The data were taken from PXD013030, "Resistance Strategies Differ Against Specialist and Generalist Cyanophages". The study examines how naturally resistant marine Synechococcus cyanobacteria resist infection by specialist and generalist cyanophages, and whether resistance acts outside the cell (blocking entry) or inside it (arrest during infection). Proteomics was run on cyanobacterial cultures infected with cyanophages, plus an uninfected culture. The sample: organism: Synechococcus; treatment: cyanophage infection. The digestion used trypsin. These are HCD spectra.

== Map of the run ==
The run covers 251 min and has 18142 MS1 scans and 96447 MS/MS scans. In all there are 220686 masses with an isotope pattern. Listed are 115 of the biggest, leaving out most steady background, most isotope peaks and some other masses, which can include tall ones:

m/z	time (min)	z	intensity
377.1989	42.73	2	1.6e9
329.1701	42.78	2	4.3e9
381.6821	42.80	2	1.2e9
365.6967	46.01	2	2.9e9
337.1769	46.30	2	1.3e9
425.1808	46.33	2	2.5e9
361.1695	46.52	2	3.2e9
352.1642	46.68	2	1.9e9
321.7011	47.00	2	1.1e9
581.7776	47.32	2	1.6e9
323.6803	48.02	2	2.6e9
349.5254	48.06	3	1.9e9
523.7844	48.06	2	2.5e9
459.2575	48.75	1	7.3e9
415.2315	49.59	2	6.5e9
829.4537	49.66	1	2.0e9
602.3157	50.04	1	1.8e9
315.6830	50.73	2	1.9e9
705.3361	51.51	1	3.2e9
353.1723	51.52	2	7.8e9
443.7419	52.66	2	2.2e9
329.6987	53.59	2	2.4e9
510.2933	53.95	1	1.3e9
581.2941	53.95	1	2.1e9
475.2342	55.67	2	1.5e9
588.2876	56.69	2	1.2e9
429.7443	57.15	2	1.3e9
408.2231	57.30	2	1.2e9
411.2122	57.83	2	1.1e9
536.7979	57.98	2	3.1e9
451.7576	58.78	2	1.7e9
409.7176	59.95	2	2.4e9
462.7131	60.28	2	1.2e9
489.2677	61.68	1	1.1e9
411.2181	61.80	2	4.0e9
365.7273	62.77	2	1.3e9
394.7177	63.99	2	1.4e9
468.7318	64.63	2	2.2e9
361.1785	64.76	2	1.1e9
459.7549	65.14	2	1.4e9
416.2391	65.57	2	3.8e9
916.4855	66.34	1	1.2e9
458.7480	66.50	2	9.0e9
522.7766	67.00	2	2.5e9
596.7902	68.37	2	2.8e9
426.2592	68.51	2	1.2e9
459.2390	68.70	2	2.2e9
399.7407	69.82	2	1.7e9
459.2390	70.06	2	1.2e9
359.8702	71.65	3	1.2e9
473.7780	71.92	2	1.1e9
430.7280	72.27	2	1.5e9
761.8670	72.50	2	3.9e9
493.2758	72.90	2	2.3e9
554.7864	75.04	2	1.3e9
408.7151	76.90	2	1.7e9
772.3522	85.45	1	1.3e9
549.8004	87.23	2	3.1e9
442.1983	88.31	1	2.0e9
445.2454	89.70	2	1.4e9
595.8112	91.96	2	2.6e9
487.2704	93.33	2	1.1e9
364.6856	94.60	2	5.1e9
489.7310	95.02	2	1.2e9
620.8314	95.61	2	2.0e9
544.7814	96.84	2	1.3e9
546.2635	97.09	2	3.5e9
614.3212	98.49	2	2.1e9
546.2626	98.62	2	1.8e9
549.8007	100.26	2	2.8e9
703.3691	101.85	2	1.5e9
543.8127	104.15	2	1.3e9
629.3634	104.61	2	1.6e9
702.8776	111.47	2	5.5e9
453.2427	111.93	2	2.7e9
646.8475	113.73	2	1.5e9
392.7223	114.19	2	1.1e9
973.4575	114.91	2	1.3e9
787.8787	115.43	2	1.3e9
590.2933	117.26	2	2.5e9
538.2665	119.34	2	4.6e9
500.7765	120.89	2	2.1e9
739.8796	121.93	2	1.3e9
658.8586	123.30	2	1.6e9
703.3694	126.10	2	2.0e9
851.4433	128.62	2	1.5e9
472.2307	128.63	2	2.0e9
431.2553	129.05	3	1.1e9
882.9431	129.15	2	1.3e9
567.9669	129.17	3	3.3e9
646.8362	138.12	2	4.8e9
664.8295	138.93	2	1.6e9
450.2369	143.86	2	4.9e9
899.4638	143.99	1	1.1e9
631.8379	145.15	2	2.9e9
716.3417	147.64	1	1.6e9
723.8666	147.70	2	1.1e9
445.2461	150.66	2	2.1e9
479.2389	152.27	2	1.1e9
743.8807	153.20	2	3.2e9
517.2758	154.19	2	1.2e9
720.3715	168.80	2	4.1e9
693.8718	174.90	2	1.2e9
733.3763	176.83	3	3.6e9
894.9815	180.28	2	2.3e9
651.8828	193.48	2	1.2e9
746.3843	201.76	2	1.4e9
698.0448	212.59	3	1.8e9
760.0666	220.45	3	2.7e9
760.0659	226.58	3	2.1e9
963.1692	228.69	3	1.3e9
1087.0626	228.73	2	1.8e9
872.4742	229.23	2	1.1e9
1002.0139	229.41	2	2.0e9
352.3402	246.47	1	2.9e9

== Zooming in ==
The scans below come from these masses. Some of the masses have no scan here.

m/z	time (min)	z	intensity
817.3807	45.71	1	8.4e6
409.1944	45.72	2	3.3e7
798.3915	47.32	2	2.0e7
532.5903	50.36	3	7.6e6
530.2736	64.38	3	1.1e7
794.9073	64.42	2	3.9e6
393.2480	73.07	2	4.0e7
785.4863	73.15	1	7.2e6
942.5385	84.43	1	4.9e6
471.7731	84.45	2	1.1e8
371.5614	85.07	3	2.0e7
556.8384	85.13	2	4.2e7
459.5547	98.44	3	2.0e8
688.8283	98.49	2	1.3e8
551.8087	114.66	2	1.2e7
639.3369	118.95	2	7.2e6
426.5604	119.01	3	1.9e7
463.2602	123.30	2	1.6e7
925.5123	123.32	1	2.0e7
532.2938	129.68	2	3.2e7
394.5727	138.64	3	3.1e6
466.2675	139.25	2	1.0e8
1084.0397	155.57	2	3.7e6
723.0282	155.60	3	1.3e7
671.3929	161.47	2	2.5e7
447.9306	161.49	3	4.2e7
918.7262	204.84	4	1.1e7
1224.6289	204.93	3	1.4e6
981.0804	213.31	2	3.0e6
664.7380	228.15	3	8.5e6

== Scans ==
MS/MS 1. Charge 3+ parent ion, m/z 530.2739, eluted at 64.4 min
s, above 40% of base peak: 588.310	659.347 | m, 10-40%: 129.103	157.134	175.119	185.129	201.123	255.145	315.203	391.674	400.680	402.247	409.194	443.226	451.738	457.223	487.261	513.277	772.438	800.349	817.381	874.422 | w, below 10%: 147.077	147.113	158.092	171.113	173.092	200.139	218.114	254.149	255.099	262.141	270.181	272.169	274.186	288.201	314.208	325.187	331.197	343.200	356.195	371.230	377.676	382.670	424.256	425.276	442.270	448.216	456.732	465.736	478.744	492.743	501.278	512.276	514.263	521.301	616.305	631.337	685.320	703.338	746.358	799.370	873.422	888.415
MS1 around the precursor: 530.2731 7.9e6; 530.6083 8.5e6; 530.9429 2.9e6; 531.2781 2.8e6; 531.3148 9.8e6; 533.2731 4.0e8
Peaks accounted for: 175.119 = y1 +R, 288.201 = y2 +I, 402.247 = y3 +N, 588.310 = y5 +GE, 659.347 = y6 +A, 772.438 = y7 +L, 487.261 = y9^2 +SN, 501.278 = b4, 616.305 = b5 +D, 703.338 = b6 +S, 817.381 = b7 +N, 409.194 = b7^2, 465.736 = b8^2 +L, 158.092 = y1-NH3, 513.277 = y4-H2O, 514.263 = y4-NH3, 478.744 = y9-NH3^2, 799.370 = b7-H2O, 800.349 = b7-NH3, 400.680 = b7-NH3^2, 456.732 = b8-H2O^2, 457.223 = b8-NH3^2, 492.743 = b9-NH3^2, 157.134 = int(LA-CO), 185.129 = int(LA), 356.195 = int(NLAG)
Peptide matches:
#1 RKESDSNLAGENIR | 99%

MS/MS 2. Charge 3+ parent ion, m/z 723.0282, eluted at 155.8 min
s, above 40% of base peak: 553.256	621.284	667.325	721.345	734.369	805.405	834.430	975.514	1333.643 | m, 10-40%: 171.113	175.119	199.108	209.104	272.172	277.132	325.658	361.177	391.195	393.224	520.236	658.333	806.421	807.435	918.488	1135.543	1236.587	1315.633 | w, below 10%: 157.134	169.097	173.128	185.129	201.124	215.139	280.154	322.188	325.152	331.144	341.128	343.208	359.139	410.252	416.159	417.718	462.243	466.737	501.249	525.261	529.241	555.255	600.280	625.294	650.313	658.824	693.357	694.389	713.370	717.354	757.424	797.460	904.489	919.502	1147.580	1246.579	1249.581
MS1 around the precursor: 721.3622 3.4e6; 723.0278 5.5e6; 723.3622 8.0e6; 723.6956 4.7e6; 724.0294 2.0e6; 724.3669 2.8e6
Peaks accounted for: 175.119 = y1 +R, 391.195 = y3 +SE, 520.236 = y4 +E, 621.284 = y5 +T, 734.369 = y6 +I, 805.405 = y7 +A, 918.488 = y8 +L, 975.514 = y9 +G, 1135.543 = y10 +C[Carbamidomethyl], 1236.587 = y11 +T, 1333.643 = y12 +P, 667.325 = y12^2, 209.104 = b2 +HA, 322.188 = b3 +I, 393.224 = b4 +A, 553.256 = b5 +C[Carbamidomethyl], 277.132 = b5^2, 650.313 = b6 +P, 325.658 = b6^2, 721.345 = b7 +A, 361.177 = b7^2, 834.430 = b8 +L, 417.718 = b8^2, 1249.581 = b12, 625.294 = b12^2, 717.354 = b14^2 +LA, 1315.633 = y12-H2O, 525.261 = a5, 157.134 = int(AI-CO), 169.097 = int(PA), 171.113 = int(GL), 185.129 = int(AI), 199.108 = int(PT), 215.139 = int(IT), 331.144 = int(C[Carbamidomethyl]GL), 341.128 = int(PTC[Carbamidomethyl]-H2O), 359.139 = int(PTC[Carbamidomethyl]), 416.159 = int(PTC[Carbamidomethyl]G), 529.241 = int(PTC[Carbamidomethyl]GL), 600.280 = int(PTC[Carbamidomethyl]GLA)
Peptide matches:
#1 HAIAC[Carbamidomethyl]PALPTC[Carbamidomethyl]GLAITESER | 99%

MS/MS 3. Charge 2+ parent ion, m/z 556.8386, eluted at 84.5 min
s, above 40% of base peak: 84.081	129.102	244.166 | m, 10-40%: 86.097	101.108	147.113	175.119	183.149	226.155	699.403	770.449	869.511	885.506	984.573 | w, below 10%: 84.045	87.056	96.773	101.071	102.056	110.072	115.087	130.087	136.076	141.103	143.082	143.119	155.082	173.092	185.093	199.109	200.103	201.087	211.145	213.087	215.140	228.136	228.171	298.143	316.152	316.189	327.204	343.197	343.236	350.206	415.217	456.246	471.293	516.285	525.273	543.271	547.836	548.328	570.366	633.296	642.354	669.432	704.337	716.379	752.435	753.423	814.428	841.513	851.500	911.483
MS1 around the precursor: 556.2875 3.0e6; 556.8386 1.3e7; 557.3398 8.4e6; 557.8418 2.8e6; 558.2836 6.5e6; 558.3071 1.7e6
Peaks accounted for: 147.113 = y1 +K, 244.166 = y2 +P, 343.236 = y3 +V, 471.293 = y5 +GA, 570.366 = y6 +V, 669.432 = y7 +V, 885.506 = y9 +DT, 984.573 = y10 +V, 228.171 = b2 +KV, 343.197 = b3 +D, 699.403 = b7, 350.206 = b7^2, 770.449 = b8 +A, 869.511 = b9 +V, 129.102 = y1-H2O, 130.087 = y1-NH3, 226.155 = y2-H2O, 211.145 = b2-NH3, 752.435 = b8-H2O, 851.500 = b9-H2O, 101.108 = a1, 841.513 = a9, 547.836 = precursor-H2O^2, 548.328 = precursor-NH3^2, 228.136 = int(VGA), 316.152 = int(VDT), 327.204 = int(VVGA), 415.217 = int(VDTV), 84.081 = imm K-NH3
Peptide matches:
#1 KVDTVVGAVPK | 99%

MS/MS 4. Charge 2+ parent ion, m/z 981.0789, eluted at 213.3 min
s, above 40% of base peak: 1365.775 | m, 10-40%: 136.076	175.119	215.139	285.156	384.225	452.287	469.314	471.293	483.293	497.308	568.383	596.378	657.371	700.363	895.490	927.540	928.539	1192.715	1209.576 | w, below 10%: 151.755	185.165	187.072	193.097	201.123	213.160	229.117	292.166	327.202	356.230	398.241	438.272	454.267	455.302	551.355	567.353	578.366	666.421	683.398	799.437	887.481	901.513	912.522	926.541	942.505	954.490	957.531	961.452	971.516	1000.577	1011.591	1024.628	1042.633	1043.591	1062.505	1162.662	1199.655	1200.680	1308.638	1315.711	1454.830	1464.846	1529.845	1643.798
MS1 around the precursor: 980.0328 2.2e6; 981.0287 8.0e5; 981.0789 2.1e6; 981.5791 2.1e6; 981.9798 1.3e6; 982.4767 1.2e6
Peaks accounted for: 471.293 = y5, 700.363 = y8 +GGD, 799.437 = y9 +V, 912.522 = y10 +L, 1011.591 = y11 +V, 1365.775 = y15, 683.398 = y15^2, 1464.846 = y16 +V, 213.160 = b2 +VL, 327.202 = b4 +GG, 384.225 = b5 +G, 497.308 = b6 +L, 596.378 = b7 +V, 356.230 = y4-H2O, 454.267 = y5-NH3, 895.490 = y10-NH3, 578.366 = b7-H2O, 185.165 = a2, 469.314 = a6, 568.383 = a7, 201.123 = int(SL), 285.156 = int(LGGG), 567.353 = int(PGSLVL)
Peptide matches:
#1 VLGGGLVPGSLVLVGGDPGIGK | 45%
#2 VLGGGIVPGSLVLVGGDPGIGK | 45%

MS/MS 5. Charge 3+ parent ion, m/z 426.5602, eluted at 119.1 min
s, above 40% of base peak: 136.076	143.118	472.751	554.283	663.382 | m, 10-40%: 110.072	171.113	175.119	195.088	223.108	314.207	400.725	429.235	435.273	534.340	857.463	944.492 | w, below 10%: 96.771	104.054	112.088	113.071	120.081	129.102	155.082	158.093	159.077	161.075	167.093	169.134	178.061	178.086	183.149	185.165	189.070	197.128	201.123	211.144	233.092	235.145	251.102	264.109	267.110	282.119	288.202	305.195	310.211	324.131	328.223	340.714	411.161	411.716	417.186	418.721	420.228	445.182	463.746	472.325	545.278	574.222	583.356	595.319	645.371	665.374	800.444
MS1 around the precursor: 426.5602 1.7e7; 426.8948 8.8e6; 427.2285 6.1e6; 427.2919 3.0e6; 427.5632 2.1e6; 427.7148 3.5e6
Peaks accounted for: 175.119 = y1 +R, 288.202 = y2 +L, 435.273 = y3 +F, 534.340 = y4 +V, 663.382 = y5 +E, 800.444 = y6 +H, 400.725 = y6^2, 857.463 = y7 +G, 429.235 = y7^2, 944.492 = y8 +S, 472.751 = y8^2, 554.283 = y9^2 +Y, 171.113 = b2 +AV, 158.093 = y1-NH3, 645.371 = y5-H2O, 420.228 = y7-H2O^2, 463.746 = y8-H2O^2, 545.278 = y9-H2O^2, 143.118 = a2, 167.093 = int(GH-CO), 195.088 = int(GH), 223.108 = int(YS-CO), 233.092 = int(YS-H2O), 251.102 = int(YS), 264.109 = int(SGH-H2O), 267.110 = int(HE), 282.119 = int(SGH), 324.131 = int(GHE), 411.161 = int(SGHE), 445.182 = int(YSGH), 110.072 = imm H, 112.088 = imm R-NH3, 120.081 = imm F, 136.076 = imm Y
Peptide matches:
#1 AVYSGHEVFLR | 99%

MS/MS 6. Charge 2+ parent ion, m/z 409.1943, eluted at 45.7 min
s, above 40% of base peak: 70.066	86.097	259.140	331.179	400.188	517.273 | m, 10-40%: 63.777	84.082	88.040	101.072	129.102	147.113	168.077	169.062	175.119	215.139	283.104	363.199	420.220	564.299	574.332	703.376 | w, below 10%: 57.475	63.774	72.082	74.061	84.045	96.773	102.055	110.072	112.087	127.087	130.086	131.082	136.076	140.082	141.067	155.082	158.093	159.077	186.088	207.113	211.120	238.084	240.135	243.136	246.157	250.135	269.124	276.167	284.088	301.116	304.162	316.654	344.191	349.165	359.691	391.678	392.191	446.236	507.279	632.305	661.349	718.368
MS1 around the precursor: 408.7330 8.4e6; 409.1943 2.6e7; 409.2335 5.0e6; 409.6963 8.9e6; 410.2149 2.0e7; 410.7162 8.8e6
Peaks accounted for: 175.119 = y1 +R, 276.167 = y2 +T, 363.199 = y3 +S, 420.220 = y4 +G, 517.273 = y5 +P, 259.140 = y5^2, 632.305 = y6 +D, 316.654 = y6^2, 186.088 = b2 +QG, 301.116 = b3 +D, 250.135 = y5-H2O^2, 168.077 = b2-H2O, 169.062 = b2-NH3, 283.104 = b3-H2O, 284.088 = b3-NH3, 101.072 = a1, 158.093 = a2, 400.188 = precursor-H2O^2, 127.087 = int(PG-CO), 155.082 = int(PG), 70.066 = imm P, 74.061 = imm T, 84.045 = imm Q-NH3, 88.040 = imm D, 112.087 = imm R-NH3
Peptide matches:
#1 QGDPGSTR | 99%

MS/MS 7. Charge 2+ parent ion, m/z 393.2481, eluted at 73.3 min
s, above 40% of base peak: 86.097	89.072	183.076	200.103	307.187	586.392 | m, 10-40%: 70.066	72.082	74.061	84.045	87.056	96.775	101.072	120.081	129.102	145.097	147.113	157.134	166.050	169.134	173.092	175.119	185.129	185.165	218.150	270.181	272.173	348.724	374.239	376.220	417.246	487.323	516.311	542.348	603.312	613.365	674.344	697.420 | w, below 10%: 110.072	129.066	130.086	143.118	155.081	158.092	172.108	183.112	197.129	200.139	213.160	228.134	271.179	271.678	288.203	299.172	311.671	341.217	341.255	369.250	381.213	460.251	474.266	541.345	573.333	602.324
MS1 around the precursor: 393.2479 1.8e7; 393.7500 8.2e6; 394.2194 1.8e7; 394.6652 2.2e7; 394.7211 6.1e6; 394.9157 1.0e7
Peaks accounted for: 147.113 = y1 +K, 218.150 = y2 +A, 374.239 = y4 +GV, 487.323 = y5 +L, 586.392 = y6 +V, 200.103 = b2 +AQ, 299.172 = b3 +V, 129.102 = y1-H2O, 130.086 = y1-NH3, 200.139 = y2-H2O, 697.420 = y7-NH3, 183.076 = b2-NH3, 172.108 = a2, 271.179 = a3, 228.134 = int(GVA), 270.181 = int(VLG), 341.217 = int(QVL), 369.250 = int(VLGV), 72.082 = imm V, 84.045 = imm Q-NH3, 86.097 = imm L/I, 101.072 = imm Q
Peptide matches:
#1 AQVLGVAK | 85%

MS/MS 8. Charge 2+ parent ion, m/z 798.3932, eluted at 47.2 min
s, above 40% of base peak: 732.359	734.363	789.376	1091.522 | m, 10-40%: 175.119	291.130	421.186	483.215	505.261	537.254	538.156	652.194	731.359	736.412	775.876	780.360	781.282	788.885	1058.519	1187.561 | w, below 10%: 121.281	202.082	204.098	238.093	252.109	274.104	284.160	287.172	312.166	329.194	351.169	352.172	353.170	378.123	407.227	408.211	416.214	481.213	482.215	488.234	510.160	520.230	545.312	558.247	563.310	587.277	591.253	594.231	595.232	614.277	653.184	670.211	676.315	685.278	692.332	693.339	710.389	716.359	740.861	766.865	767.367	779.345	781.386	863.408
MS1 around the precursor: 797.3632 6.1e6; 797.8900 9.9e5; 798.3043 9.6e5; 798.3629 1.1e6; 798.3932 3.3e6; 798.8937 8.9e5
Peaks accounted for: 175.119 = y1 +R, 329.194 = y3 +PG, 716.359 = y8, 1058.519 = y12, 1187.561 = y13 +E, 740.861 = y15^2 +HR, 252.109 = b2 +NH, 408.211 = b3 +R, 537.254 = b4 +E, 312.166 = y3-NH3, 732.359 = y15-NH3^2, 520.230 = b4-NH3, 788.885 = precursor-H2O^2, 789.376 = precursor-NH3^2
Peptide matches:
#1 NHREPGSTGAGTTPGR as its M+1 isotope | 85%

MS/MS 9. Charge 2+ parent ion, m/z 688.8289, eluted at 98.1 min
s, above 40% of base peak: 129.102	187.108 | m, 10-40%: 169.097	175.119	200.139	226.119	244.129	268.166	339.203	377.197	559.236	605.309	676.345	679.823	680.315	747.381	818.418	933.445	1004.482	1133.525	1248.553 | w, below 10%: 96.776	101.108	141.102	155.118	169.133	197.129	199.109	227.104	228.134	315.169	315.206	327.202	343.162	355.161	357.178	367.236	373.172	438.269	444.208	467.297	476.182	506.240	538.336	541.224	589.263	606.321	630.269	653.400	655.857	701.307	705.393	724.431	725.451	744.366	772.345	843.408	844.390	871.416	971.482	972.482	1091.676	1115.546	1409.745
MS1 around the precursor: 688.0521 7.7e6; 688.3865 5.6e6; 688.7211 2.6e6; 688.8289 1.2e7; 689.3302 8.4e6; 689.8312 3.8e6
Peaks accounted for: 175.119 = y1 +R, 377.197 = y3 +AM, 506.240 = y4 +E, 605.309 = y5 +V, 676.345 = y6 +A, 747.381 = y7 +A, 818.418 = y8 +A, 933.445 = y9 +D, 1004.482 = y10 +A, 1133.525 = y11 +E, 1248.553 = y12 +D, 244.129 = b2 +KD, 373.172 = b3 +E, 444.208 = b4 +A, 559.236 = b5 +D, 630.269 = b6 +A, 701.307 = b7 +A, 772.345 = b8 +A, 871.416 = b9 +V, 226.119 = b2-H2O, 227.104 = b2-NH3, 355.161 = b3-H2O, 541.224 = b5-H2O, 101.108 = a1, 679.823 = precursor-H2O^2, 680.315 = precursor-NH3^2
Peptide matches:
#1 KDEADAAAVEAMR | 99%

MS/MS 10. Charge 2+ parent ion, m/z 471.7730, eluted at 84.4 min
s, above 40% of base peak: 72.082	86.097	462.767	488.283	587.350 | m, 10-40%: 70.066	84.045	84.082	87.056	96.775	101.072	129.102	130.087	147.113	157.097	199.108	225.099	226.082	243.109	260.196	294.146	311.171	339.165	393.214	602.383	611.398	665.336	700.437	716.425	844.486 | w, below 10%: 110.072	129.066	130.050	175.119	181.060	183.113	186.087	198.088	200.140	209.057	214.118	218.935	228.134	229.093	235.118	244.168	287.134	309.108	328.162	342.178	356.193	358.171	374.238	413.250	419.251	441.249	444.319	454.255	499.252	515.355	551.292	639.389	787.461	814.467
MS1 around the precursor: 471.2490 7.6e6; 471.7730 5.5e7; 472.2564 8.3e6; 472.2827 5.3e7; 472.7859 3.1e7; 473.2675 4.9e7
Peaks accounted for: 147.113 = y1 +K, 260.196 = y2 +I, 374.238 = y3 +N, 488.283 = y4 +N, 587.350 = y5 +V, 700.437 = y6 +I, 243.109 = b2 +QN, 356.193 = b3 +I, 129.102 = y1-H2O, 130.087 = y1-NH3, 225.099 = b2-H2O, 226.082 = b2-NH3, 339.165 = b3-NH3, 551.292 = b5-H2O, 665.336 = b6-H2O, 101.072 = a1, 462.767 = precursor-H2O^2, 200.140 = int(NI-CO), 214.118 = int(VN), 228.134 = int(NI), 229.093 = int(NN), 328.162 = int(VNN), 342.178 = int(NNI), 441.249 = int(NIVN), 72.082 = imm V, 84.045 = imm Q-NH3, 84.082 = imm K-NH3, 86.097 = imm L/I, 87.056 = imm N
Peptide matches:
#1 QNIVNNIK | 99%

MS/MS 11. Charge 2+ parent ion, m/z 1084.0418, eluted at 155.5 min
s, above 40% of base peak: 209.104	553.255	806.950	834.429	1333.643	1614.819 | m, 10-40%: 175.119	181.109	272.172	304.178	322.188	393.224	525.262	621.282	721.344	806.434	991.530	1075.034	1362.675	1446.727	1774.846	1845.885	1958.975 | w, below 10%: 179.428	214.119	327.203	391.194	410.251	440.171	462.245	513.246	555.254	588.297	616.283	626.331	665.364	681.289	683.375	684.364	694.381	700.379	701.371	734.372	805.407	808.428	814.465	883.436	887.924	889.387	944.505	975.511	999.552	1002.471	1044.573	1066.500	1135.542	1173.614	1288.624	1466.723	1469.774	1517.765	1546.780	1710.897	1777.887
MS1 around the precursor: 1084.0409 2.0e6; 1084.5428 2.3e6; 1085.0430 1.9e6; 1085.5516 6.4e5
Same neutral mass as scan 2, in a different charge state and at about the same time. The peaks in common include scan 2's y1, y3, y5, y6, y7, y9, y10 and y12.
Peaks accounted for: 175.119 = y1 +R, 391.194 = y3 +SE, 621.282 = y5 +TE, 734.372 = y6 +I, 805.407 = y7 +A, 975.511 = y9 +GL, 1135.542 = y10 +C[Carbamidomethyl], 1333.643 = y12 +PT, 1446.727 = y13 +L, 1517.765 = y14 +A, 1614.819 = y15 +P, 1774.846 = y16 +C[Carbamidomethyl], 887.924 = y16^2, 1845.885 = y17 +A, 1958.975 = y18 +I, 209.104 = b2 +HA, 322.188 = b3 +I, 393.224 = b4 +A, 553.255 = b5 +C[Carbamidomethyl], 721.344 = b7 +PA, 834.429 = b8 +L, 1362.675 = b13, 1546.780 = b15 +AI, 304.178 = b3-H2O, 181.109 = a2, 525.262 = a5, 806.434 = a8, 1075.034 = precursor-H2O^2
Peptide matches:
#1 HAIAC[Carbamidomethyl]PALPTC[Carbamidomethyl]GLAITESER | 99%

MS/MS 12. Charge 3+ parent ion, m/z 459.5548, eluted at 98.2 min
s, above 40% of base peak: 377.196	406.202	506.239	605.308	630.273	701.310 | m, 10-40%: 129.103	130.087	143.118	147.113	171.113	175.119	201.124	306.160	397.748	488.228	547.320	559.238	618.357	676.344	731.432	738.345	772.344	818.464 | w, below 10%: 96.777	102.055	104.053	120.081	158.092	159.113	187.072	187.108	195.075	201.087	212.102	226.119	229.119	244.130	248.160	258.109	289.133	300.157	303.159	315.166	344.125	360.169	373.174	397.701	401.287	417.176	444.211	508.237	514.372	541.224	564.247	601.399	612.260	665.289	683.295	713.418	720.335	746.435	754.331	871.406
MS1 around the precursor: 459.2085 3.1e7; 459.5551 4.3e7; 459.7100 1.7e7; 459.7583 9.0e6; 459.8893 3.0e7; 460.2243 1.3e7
The same neutral mass as scan 9, at another charge and at about the same time. Recurring here: scan 9's b7, b8, b9, y1, y3, y4, y5 and y6.
Peaks accounted for: 175.119 = y1 +R, 306.160 = y2 +M, 377.196 = y3 +A, 506.239 = y4 +E, 605.308 = y5 +V, 303.159 = y5^2, 676.344 = y6 +A, 244.130 = b2 +KD, 373.174 = b3 +E, 444.211 = b4 +A, 559.238 = b5 +D, 630.273 = b6 +A, 701.310 = b7 +A, 772.344 = b8 +A, 871.406 = b9 +V, 158.092 = y1-NH3, 289.133 = y2-NH3, 360.169 = y3-NH3, 488.228 = y4-H2O, 226.119 = b2-H2O, 541.224 = b5-H2O, 612.260 = b6-H2O, 683.295 = b7-H2O, 754.331 = b8-H2O, 143.118 = int(AV-CO), 171.113 = int(AV), 187.072 = int(AD), 201.087 = int(EA), 201.124 = int(VE-CO), 229.119 = int(VE), 258.109 = int(ADA), 300.157 = int(AVE), 102.055 = imm E, 104.053 = imm M
Peptide matches:
#1 KDEADAAAVEAMR | 99%

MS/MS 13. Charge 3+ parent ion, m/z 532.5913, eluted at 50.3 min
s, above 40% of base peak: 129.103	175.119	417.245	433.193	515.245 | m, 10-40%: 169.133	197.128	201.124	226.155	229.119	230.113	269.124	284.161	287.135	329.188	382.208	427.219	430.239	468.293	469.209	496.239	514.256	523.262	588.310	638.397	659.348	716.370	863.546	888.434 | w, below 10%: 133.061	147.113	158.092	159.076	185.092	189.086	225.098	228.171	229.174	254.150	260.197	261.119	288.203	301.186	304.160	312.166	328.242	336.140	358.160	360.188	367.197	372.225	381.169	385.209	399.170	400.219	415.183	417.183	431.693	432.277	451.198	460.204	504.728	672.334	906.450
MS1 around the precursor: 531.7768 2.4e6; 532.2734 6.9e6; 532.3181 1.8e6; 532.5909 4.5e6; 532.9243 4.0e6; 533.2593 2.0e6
Peaks accounted for: 175.119 = y1 +R, 329.188 = y3 +PG, 430.239 = y4 +T, 588.310 = y6 +GT, 659.348 = y7 +A, 716.370 = y8 +G, 672.334 = y14^2, 469.209 = b9^2, 504.728 = b10^2 +A, 158.092 = y1-NH3, 312.166 = y3-NH3, 514.256 = y5-NH3, 381.169 = b7-H2O^2, 431.693 = b8-H2O^2, 460.204 = b9-H2O^2, 225.098 = a2, 230.113 = int(TGA), 287.135 = int(TGAG)
Peptide matches:
#1 N[Deamidated]HREPGSTGAGTTPGR | 85%

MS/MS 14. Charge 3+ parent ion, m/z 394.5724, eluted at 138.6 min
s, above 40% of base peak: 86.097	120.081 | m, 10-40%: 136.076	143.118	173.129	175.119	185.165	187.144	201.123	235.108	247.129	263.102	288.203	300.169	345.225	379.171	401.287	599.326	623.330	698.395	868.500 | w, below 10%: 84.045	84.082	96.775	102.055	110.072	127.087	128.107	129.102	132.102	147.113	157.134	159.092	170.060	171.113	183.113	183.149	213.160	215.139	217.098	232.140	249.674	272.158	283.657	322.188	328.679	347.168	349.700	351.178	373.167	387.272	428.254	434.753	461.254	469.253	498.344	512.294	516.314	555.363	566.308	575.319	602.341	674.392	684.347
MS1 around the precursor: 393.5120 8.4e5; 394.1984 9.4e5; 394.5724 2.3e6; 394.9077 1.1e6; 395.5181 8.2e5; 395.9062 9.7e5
Peaks accounted for: 175.119 = y1 +R, 512.294 = y4 +SLH, 599.326 = y5 +S, 300.169 = y5^2, 698.395 = y6 +V, 349.700 = y6^2, 868.500 = y8 +GI, 434.753 = y8^2, 201.123 = b2 +VT, 183.113 = b2-H2O, 173.129 = a2, 86.097 = imm L/I, 110.072 = imm H
Peptide matches:
#1 VTLGIVSSLHR | 98%

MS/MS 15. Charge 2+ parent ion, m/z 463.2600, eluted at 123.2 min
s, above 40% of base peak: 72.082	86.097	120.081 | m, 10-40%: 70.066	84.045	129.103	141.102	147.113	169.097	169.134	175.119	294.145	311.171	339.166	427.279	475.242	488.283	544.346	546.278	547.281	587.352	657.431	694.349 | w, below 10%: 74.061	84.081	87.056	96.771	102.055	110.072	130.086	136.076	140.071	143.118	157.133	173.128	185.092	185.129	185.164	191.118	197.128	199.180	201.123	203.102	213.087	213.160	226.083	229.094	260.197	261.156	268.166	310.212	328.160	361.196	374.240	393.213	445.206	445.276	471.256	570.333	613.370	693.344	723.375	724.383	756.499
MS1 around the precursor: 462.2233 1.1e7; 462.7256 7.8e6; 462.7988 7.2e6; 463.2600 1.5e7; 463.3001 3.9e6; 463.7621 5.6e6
Compared with scan 10, the neutral mass is about 17.03 Da lighter. Recurring here: that scan's y1, y2, y3, y4 and y5. Shifted by that mass: scan 10's b2 to 226.083, b3 to 339.166.
Peaks accounted for: 147.113 = y1 +K, 260.197 = y2 +I, 374.240 = y3 +N, 488.283 = y4 +N, 587.352 = y5 +V, 226.083 = b2 +[Gln->pyro-Glu]-QN, 339.166 = b3 +I, 129.103 = y1-H2O, 130.086 = y1-NH3, 471.256 = y4-NH3, 84.045 = a1, 311.171 = a3, 328.160 = int(VNN), 72.082 = imm V, 84.081 = imm K-NH3, 86.097 = imm L/I, 87.056 = imm N
Peptide matches:
#1 [Gln->pyro-Glu]-QNIVNNIK | 99%

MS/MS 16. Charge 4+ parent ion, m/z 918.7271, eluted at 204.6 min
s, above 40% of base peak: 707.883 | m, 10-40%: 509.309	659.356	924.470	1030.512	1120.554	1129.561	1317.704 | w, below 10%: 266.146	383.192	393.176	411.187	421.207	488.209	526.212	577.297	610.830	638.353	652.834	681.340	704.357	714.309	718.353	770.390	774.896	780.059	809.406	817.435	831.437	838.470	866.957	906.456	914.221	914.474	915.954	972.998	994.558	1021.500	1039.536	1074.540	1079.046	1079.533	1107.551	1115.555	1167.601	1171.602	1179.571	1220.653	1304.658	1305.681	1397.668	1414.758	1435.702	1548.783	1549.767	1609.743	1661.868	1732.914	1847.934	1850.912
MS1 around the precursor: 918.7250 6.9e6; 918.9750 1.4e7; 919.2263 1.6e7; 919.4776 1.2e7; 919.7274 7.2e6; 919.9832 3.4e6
Peaks accounted for: 509.309 = y5, 638.353 = y6 +E, 838.470 = y8 +SL, 994.558 = y10 +GV, 1220.653 = y12 +PE, 610.830 = y12^2, 1317.704 = y13 +P, 659.356 = y13^2, 1414.758 = y14 +P, 707.883 = y14^2, 488.209 = b4, 714.309 = b6 +PE, 1039.536 = b9 +IVL, 1167.601 = b10 +Q, 1304.658 = b11 +H, 652.834 = b11^2, 1435.702 = b12 +M, 718.353 = b12^2, 1548.783 = b13 +L, 774.896 = b13^2, 1661.868 = b14 +I, 831.437 = b14^2, 1732.914 = b15 +A, 866.957 = b15^2, 1847.934 = b16 +D, 924.470 = b16^2, 972.998 = b17^2 +P, 1030.512 = b18^2 +D, 1079.046 = b19^2 +P, 1129.561 = b20^2 +T, 915.954 = b16-NH3^2, 1021.500 = b18-H2O^2, 1120.554 = b20-H2O^2, 914.221 = precursor-H2O^4, 383.192 = int(PEGV), 411.187 = int(PDPT), 421.207 = int(PPPE), 577.297 = int(PPPEGV), 914.474 = precursor-H2O^4 13C
Peptide matches:
#1 DSERPEIVLQHMLIADPDPTPPPEGVSLEPPAPK | 99%

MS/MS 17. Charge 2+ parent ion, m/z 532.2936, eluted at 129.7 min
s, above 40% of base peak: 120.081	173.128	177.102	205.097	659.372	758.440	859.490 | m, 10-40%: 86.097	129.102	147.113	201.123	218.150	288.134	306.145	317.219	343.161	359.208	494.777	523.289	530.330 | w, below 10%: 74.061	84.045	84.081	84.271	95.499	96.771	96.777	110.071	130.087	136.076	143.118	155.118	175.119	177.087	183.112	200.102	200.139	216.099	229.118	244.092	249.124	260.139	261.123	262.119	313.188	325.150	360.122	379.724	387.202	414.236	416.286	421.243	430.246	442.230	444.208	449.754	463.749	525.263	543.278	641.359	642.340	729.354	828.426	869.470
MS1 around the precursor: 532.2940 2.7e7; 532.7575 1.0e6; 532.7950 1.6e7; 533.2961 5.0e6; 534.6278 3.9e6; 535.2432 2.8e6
Peaks accounted for: 147.113 = y1 +K, 218.150 = y2 +A, 317.219 = y3 +V, 416.286 = y4 +V, 530.330 = y5 +N, 659.372 = y6 +E, 758.440 = y7 +V, 379.724 = y7^2, 859.490 = y8 +T, 430.246 = y8^2, 205.097 = b2 +GF, 306.145 = b3 +T, 129.102 = y1-H2O, 130.087 = y1-NH3, 200.139 = y2-H2O, 201.123 = y2-NH3, 641.359 = y6-H2O, 642.340 = y6-NH3, 421.243 = y8-H2O^2, 494.777 = y9-H2O^2, 288.134 = b3-H2O, 387.202 = b4-H2O, 729.354 = b7-H2O, 828.426 = b8-H2O, 177.102 = a2, 523.289 = precursor-H2O^2, 216.099 = int(EN-CO), 229.118 = int(VE), 244.092 = int(EN), 249.124 = int(FT), 313.188 = int(NVV), 325.150 = int(VEN-H2O), 343.161 = int(VEN), 442.230 = int(VENV), 444.208 = int(TVEN), 74.061 = imm T, 84.045 = imm E-H2O, 84.081 = imm K-NH3, 120.081 = imm F
Peptide matches:
#1 GFTVENVVAK | 99%

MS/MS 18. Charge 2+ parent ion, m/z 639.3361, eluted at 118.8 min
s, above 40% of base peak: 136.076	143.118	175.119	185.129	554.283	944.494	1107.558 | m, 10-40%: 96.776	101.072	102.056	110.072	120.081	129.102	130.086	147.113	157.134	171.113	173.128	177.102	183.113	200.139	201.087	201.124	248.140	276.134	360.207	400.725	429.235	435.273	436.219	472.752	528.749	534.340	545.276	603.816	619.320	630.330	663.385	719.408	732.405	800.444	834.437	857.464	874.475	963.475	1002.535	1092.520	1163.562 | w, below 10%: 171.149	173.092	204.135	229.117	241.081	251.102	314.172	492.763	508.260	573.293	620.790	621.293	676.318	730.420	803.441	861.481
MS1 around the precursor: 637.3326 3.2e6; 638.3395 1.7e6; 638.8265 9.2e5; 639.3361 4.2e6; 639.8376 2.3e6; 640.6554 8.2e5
Same neutral mass as scan 5, at another charge and at about the same time. The peaks in common include scan 5's y5, y6, y6^2, y7, y7^2, y8, y8^2 and y9^2.
Peaks accounted for: 175.119 = y1 +R, 435.273 = y3 +FL, 534.340 = y4 +V, 663.385 = y5 +E, 800.444 = y6 +H, 400.725 = y6^2, 857.464 = y7 +G, 429.235 = y7^2, 944.494 = y8 +S, 472.752 = y8^2, 1107.558 = y9 +Y, 554.283 = y9^2, 603.816 = y10^2 +V, 171.113 = b2 +AV, 545.276 = y9-H2O^2, 143.118 = a2, 630.330 = precursor-H2O^2, 201.124 = int(EV-CO), 229.117 = int(EV), 251.102 = int(YS), 102.056 = imm E, 110.072 = imm H, 120.081 = imm F, 136.076 = imm Y
Peptide matches:
#1 AVYSGHEVFLR | 99%

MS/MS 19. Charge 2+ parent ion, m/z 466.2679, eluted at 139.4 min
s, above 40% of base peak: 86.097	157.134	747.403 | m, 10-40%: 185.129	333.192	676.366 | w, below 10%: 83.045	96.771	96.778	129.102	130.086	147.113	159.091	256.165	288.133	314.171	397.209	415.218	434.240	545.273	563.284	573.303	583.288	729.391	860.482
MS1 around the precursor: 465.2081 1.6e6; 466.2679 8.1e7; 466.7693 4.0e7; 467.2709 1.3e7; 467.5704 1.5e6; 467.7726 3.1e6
Peaks accounted for: 147.113 = y1 +K, 333.192 = y2 +W, 434.240 = y3 +T, 563.284 = y4 +E, 676.366 = y5 +L, 747.403 = y6 +A, 860.482 = y7 +I, 185.129 = b2 +AI, 256.165 = b3 +A, 129.102 = y1-H2O, 130.086 = y1-NH3, 545.273 = y4-H2O, 729.391 = y6-H2O, 157.134 = a2, 288.133 = int(TW), 314.171 = int(ALE), 415.218 = int(ALET), 86.097 = imm L/I, 159.091 = imm W
Peptide matches:
#1 AIALETWK | 99%

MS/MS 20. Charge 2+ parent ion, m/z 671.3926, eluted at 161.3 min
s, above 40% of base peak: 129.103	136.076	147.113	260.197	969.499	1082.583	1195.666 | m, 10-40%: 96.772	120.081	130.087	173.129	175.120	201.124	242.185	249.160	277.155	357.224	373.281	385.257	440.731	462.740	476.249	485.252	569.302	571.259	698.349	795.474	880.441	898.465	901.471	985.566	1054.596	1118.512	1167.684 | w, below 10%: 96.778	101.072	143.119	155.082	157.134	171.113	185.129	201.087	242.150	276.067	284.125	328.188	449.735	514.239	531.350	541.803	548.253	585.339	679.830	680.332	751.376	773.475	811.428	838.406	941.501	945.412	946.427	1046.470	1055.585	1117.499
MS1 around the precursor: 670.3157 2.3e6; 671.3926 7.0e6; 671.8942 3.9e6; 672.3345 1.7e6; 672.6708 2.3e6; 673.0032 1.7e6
Peaks accounted for: 147.113 = y1 +K, 260.197 = y2 +L, 373.281 = y3 +I, 531.350 = y5 +SA, 773.475 = y7 +EI, 985.566 = y9 +PD, 201.124 = b2 +SI, 357.224 = b3 +R, 569.302 = b5 +PD, 698.349 = b6 +E, 811.428 = b7 +I, 898.465 = b8 +S, 449.735 = b8^2, 969.499 = b9 +A, 485.252 = b9^2, 1082.583 = b10 +I, 541.803 = b10^2, 1195.666 = b11 +L, 129.103 = y1-H2O, 130.087 = y1-NH3, 242.185 = y2-H2O, 680.332 = b6-H2O, 880.441 = b8-H2O, 440.731 = b8-H2O^2, 476.249 = b9-H2O^2, 173.129 = a2, 941.501 = a9, 1054.596 = a10, 157.134 = int(AI-CO), 185.129 = int(AI)
Peptide matches:
#1 SIRPDEISAILK | 99%

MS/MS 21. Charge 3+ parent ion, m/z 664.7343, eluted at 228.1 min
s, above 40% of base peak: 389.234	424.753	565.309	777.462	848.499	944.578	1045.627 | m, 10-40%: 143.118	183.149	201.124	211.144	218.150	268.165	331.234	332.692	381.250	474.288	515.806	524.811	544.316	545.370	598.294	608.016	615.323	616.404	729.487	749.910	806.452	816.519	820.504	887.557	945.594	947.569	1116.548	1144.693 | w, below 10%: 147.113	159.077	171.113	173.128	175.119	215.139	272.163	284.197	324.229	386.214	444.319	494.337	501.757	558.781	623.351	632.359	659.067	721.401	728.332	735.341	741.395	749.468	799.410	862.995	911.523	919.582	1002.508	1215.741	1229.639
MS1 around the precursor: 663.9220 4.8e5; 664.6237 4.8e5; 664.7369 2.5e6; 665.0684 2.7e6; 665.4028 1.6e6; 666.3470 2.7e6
Peaks accounted for: 147.113 = y1 +K, 218.150 = y2 +A, 331.234 = y3 +L, 444.319 = y4 +L, 545.370 = y5 +T, 616.404 = y6 +A, 729.487 = y7 +L, 816.519 = y8 +S, 887.557 = y9 +A, 944.578 = y10 +G, 1045.627 = y11 +T, 1144.693 = y12 +V, 1215.741 = y13 +A, 565.309 = b5, 332.692 = b6^2 +V, 777.462 = b7 +L, 389.234 = b7^2, 848.499 = b8 +A, 424.753 = b8^2, 947.569 = b9 +V, 474.288 = b9^2, 524.811 = b10^2 +T, 632.359 = b13^2 +GAS, 201.124 = y2-NH3, 515.806 = b10-H2O^2, 544.316 = b11-H2O^2, 623.351 = b13-H2O^2, 749.468 = a7, 820.504 = a8, 143.118 = int(AV-CO), 159.077 = int(TG), 171.113 = int(AV), 215.139 = int(TL), 272.163 = int(AVT), 284.197 = int(VLA)
Peptide matches:
#1 RVPPDVLAVTGASLATLLAK | 99%

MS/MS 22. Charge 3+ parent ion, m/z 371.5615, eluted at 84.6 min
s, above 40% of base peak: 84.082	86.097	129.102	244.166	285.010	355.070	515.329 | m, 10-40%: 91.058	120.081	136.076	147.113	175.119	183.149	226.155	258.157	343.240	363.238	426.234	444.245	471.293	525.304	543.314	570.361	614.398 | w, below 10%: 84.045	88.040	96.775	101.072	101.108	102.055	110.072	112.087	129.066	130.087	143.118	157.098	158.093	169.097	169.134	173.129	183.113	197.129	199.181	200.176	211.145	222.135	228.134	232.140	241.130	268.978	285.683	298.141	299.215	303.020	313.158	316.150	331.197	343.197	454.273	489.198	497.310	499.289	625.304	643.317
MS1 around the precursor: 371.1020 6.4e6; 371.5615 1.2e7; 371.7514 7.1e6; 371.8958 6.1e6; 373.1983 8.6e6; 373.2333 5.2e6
The same neutral mass as scan 3, at another charge and at about the same time. Shared peaks include that scan's b3, y1, y2, y5 and y6.
Peaks accounted for: 147.113 = y1 +K, 244.166 = y2 +P, 471.293 = y5 +GAV, 570.361 = y6 +V, 285.683 = y6^2, 343.197 = b3 +KVD, 444.245 = b4 +T, 543.314 = b5 +V, 129.102 = y1-H2O, 130.087 = y1-NH3, 226.155 = y2-H2O, 211.145 = b2-NH3, 426.234 = b4-H2O, 525.304 = b5-H2O, 101.108 = a1, 200.176 = a2, 228.134 = int(VGA), 298.141 = int(VDT-H2O), 316.150 = int(VDT), 84.082 = imm K-NH3, 88.040 = imm D
Peptide matches:
#1 KVDTVVGAVPK | 99%

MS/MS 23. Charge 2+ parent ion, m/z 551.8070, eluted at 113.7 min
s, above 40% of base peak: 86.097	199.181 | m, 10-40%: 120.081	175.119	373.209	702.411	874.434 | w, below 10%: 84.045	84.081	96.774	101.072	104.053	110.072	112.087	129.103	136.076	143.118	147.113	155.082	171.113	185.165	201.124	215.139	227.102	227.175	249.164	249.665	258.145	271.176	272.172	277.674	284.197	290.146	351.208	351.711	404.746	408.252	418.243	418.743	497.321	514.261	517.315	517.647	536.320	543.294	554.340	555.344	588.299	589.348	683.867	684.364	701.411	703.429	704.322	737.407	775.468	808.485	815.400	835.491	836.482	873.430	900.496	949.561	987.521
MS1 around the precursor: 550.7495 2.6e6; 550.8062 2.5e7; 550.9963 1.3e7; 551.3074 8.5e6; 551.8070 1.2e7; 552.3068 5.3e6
Peaks accounted for: 175.119 = y1 +R, 589.348 = y5, 514.261 = b4, 684.364 = b6 +VA, 815.400 = b7 +M, 271.176 = y2-NH3, 543.294 = precursor-NH3^2, 84.045 = imm E-H2O, 86.097 = imm L/I, 104.053 = imm M, 112.087 = imm R-NH3
Peptide matches:
#1 RIEDVAMLR | 95%

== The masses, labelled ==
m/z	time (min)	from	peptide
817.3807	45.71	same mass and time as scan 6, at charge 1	QGDPGSTR
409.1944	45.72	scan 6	QGDPGSTR
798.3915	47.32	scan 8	NHREPGSTGAGTTPGR as its M+1 isotope
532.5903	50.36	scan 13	N[Deamidated]HREPGSTGAGTTPGR
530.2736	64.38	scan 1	RKESDSNLAGENIR
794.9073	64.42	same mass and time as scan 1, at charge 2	RKESDSNLAGENIR
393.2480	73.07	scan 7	AQVLGVAK
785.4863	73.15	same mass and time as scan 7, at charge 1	AQVLGVAK
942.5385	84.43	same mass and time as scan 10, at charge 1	QNIVNNIK
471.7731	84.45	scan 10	QNIVNNIK
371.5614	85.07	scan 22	KVDTVVGAVPK
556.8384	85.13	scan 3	KVDTVVGAVPK
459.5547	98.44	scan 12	KDEADAAAVEAMR
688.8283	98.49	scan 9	KDEADAAAVEAMR
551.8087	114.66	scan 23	RIEDVAMLR
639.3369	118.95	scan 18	AVYSGHEVFLR
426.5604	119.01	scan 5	AVYSGHEVFLR
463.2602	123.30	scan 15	[Gln->pyro-Glu]-QNIVNNIK
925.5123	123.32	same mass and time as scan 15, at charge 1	[Gln->pyro-Glu]-QNIVNNIK
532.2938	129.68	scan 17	GFTVENVVAK
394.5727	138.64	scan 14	VTLGIVSSLHR
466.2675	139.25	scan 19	AIALETWK
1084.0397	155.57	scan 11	HAIAC[Carbamidomethyl]PALPTC[Carbamidomethyl]GLAITESER
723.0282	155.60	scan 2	HAIAC[Carbamidomethyl]PALPTC[Carbamidomethyl]GLAITESER
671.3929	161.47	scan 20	SIRPDEISAILK
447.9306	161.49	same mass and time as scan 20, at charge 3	SIRPDEISAILK
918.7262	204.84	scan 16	DSERPEIVLQHMLIADPDPTPPPEGVSLEPPAPK
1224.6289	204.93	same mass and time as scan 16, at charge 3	DSERPEIVLQHMLIADPDPTPPPEGVSLEPPAPK
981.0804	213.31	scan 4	VLGGGLVPGSLVLVGGDPGIGK (I or L uncertain)
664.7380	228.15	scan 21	RVPPDVLAVTGASLATLLAK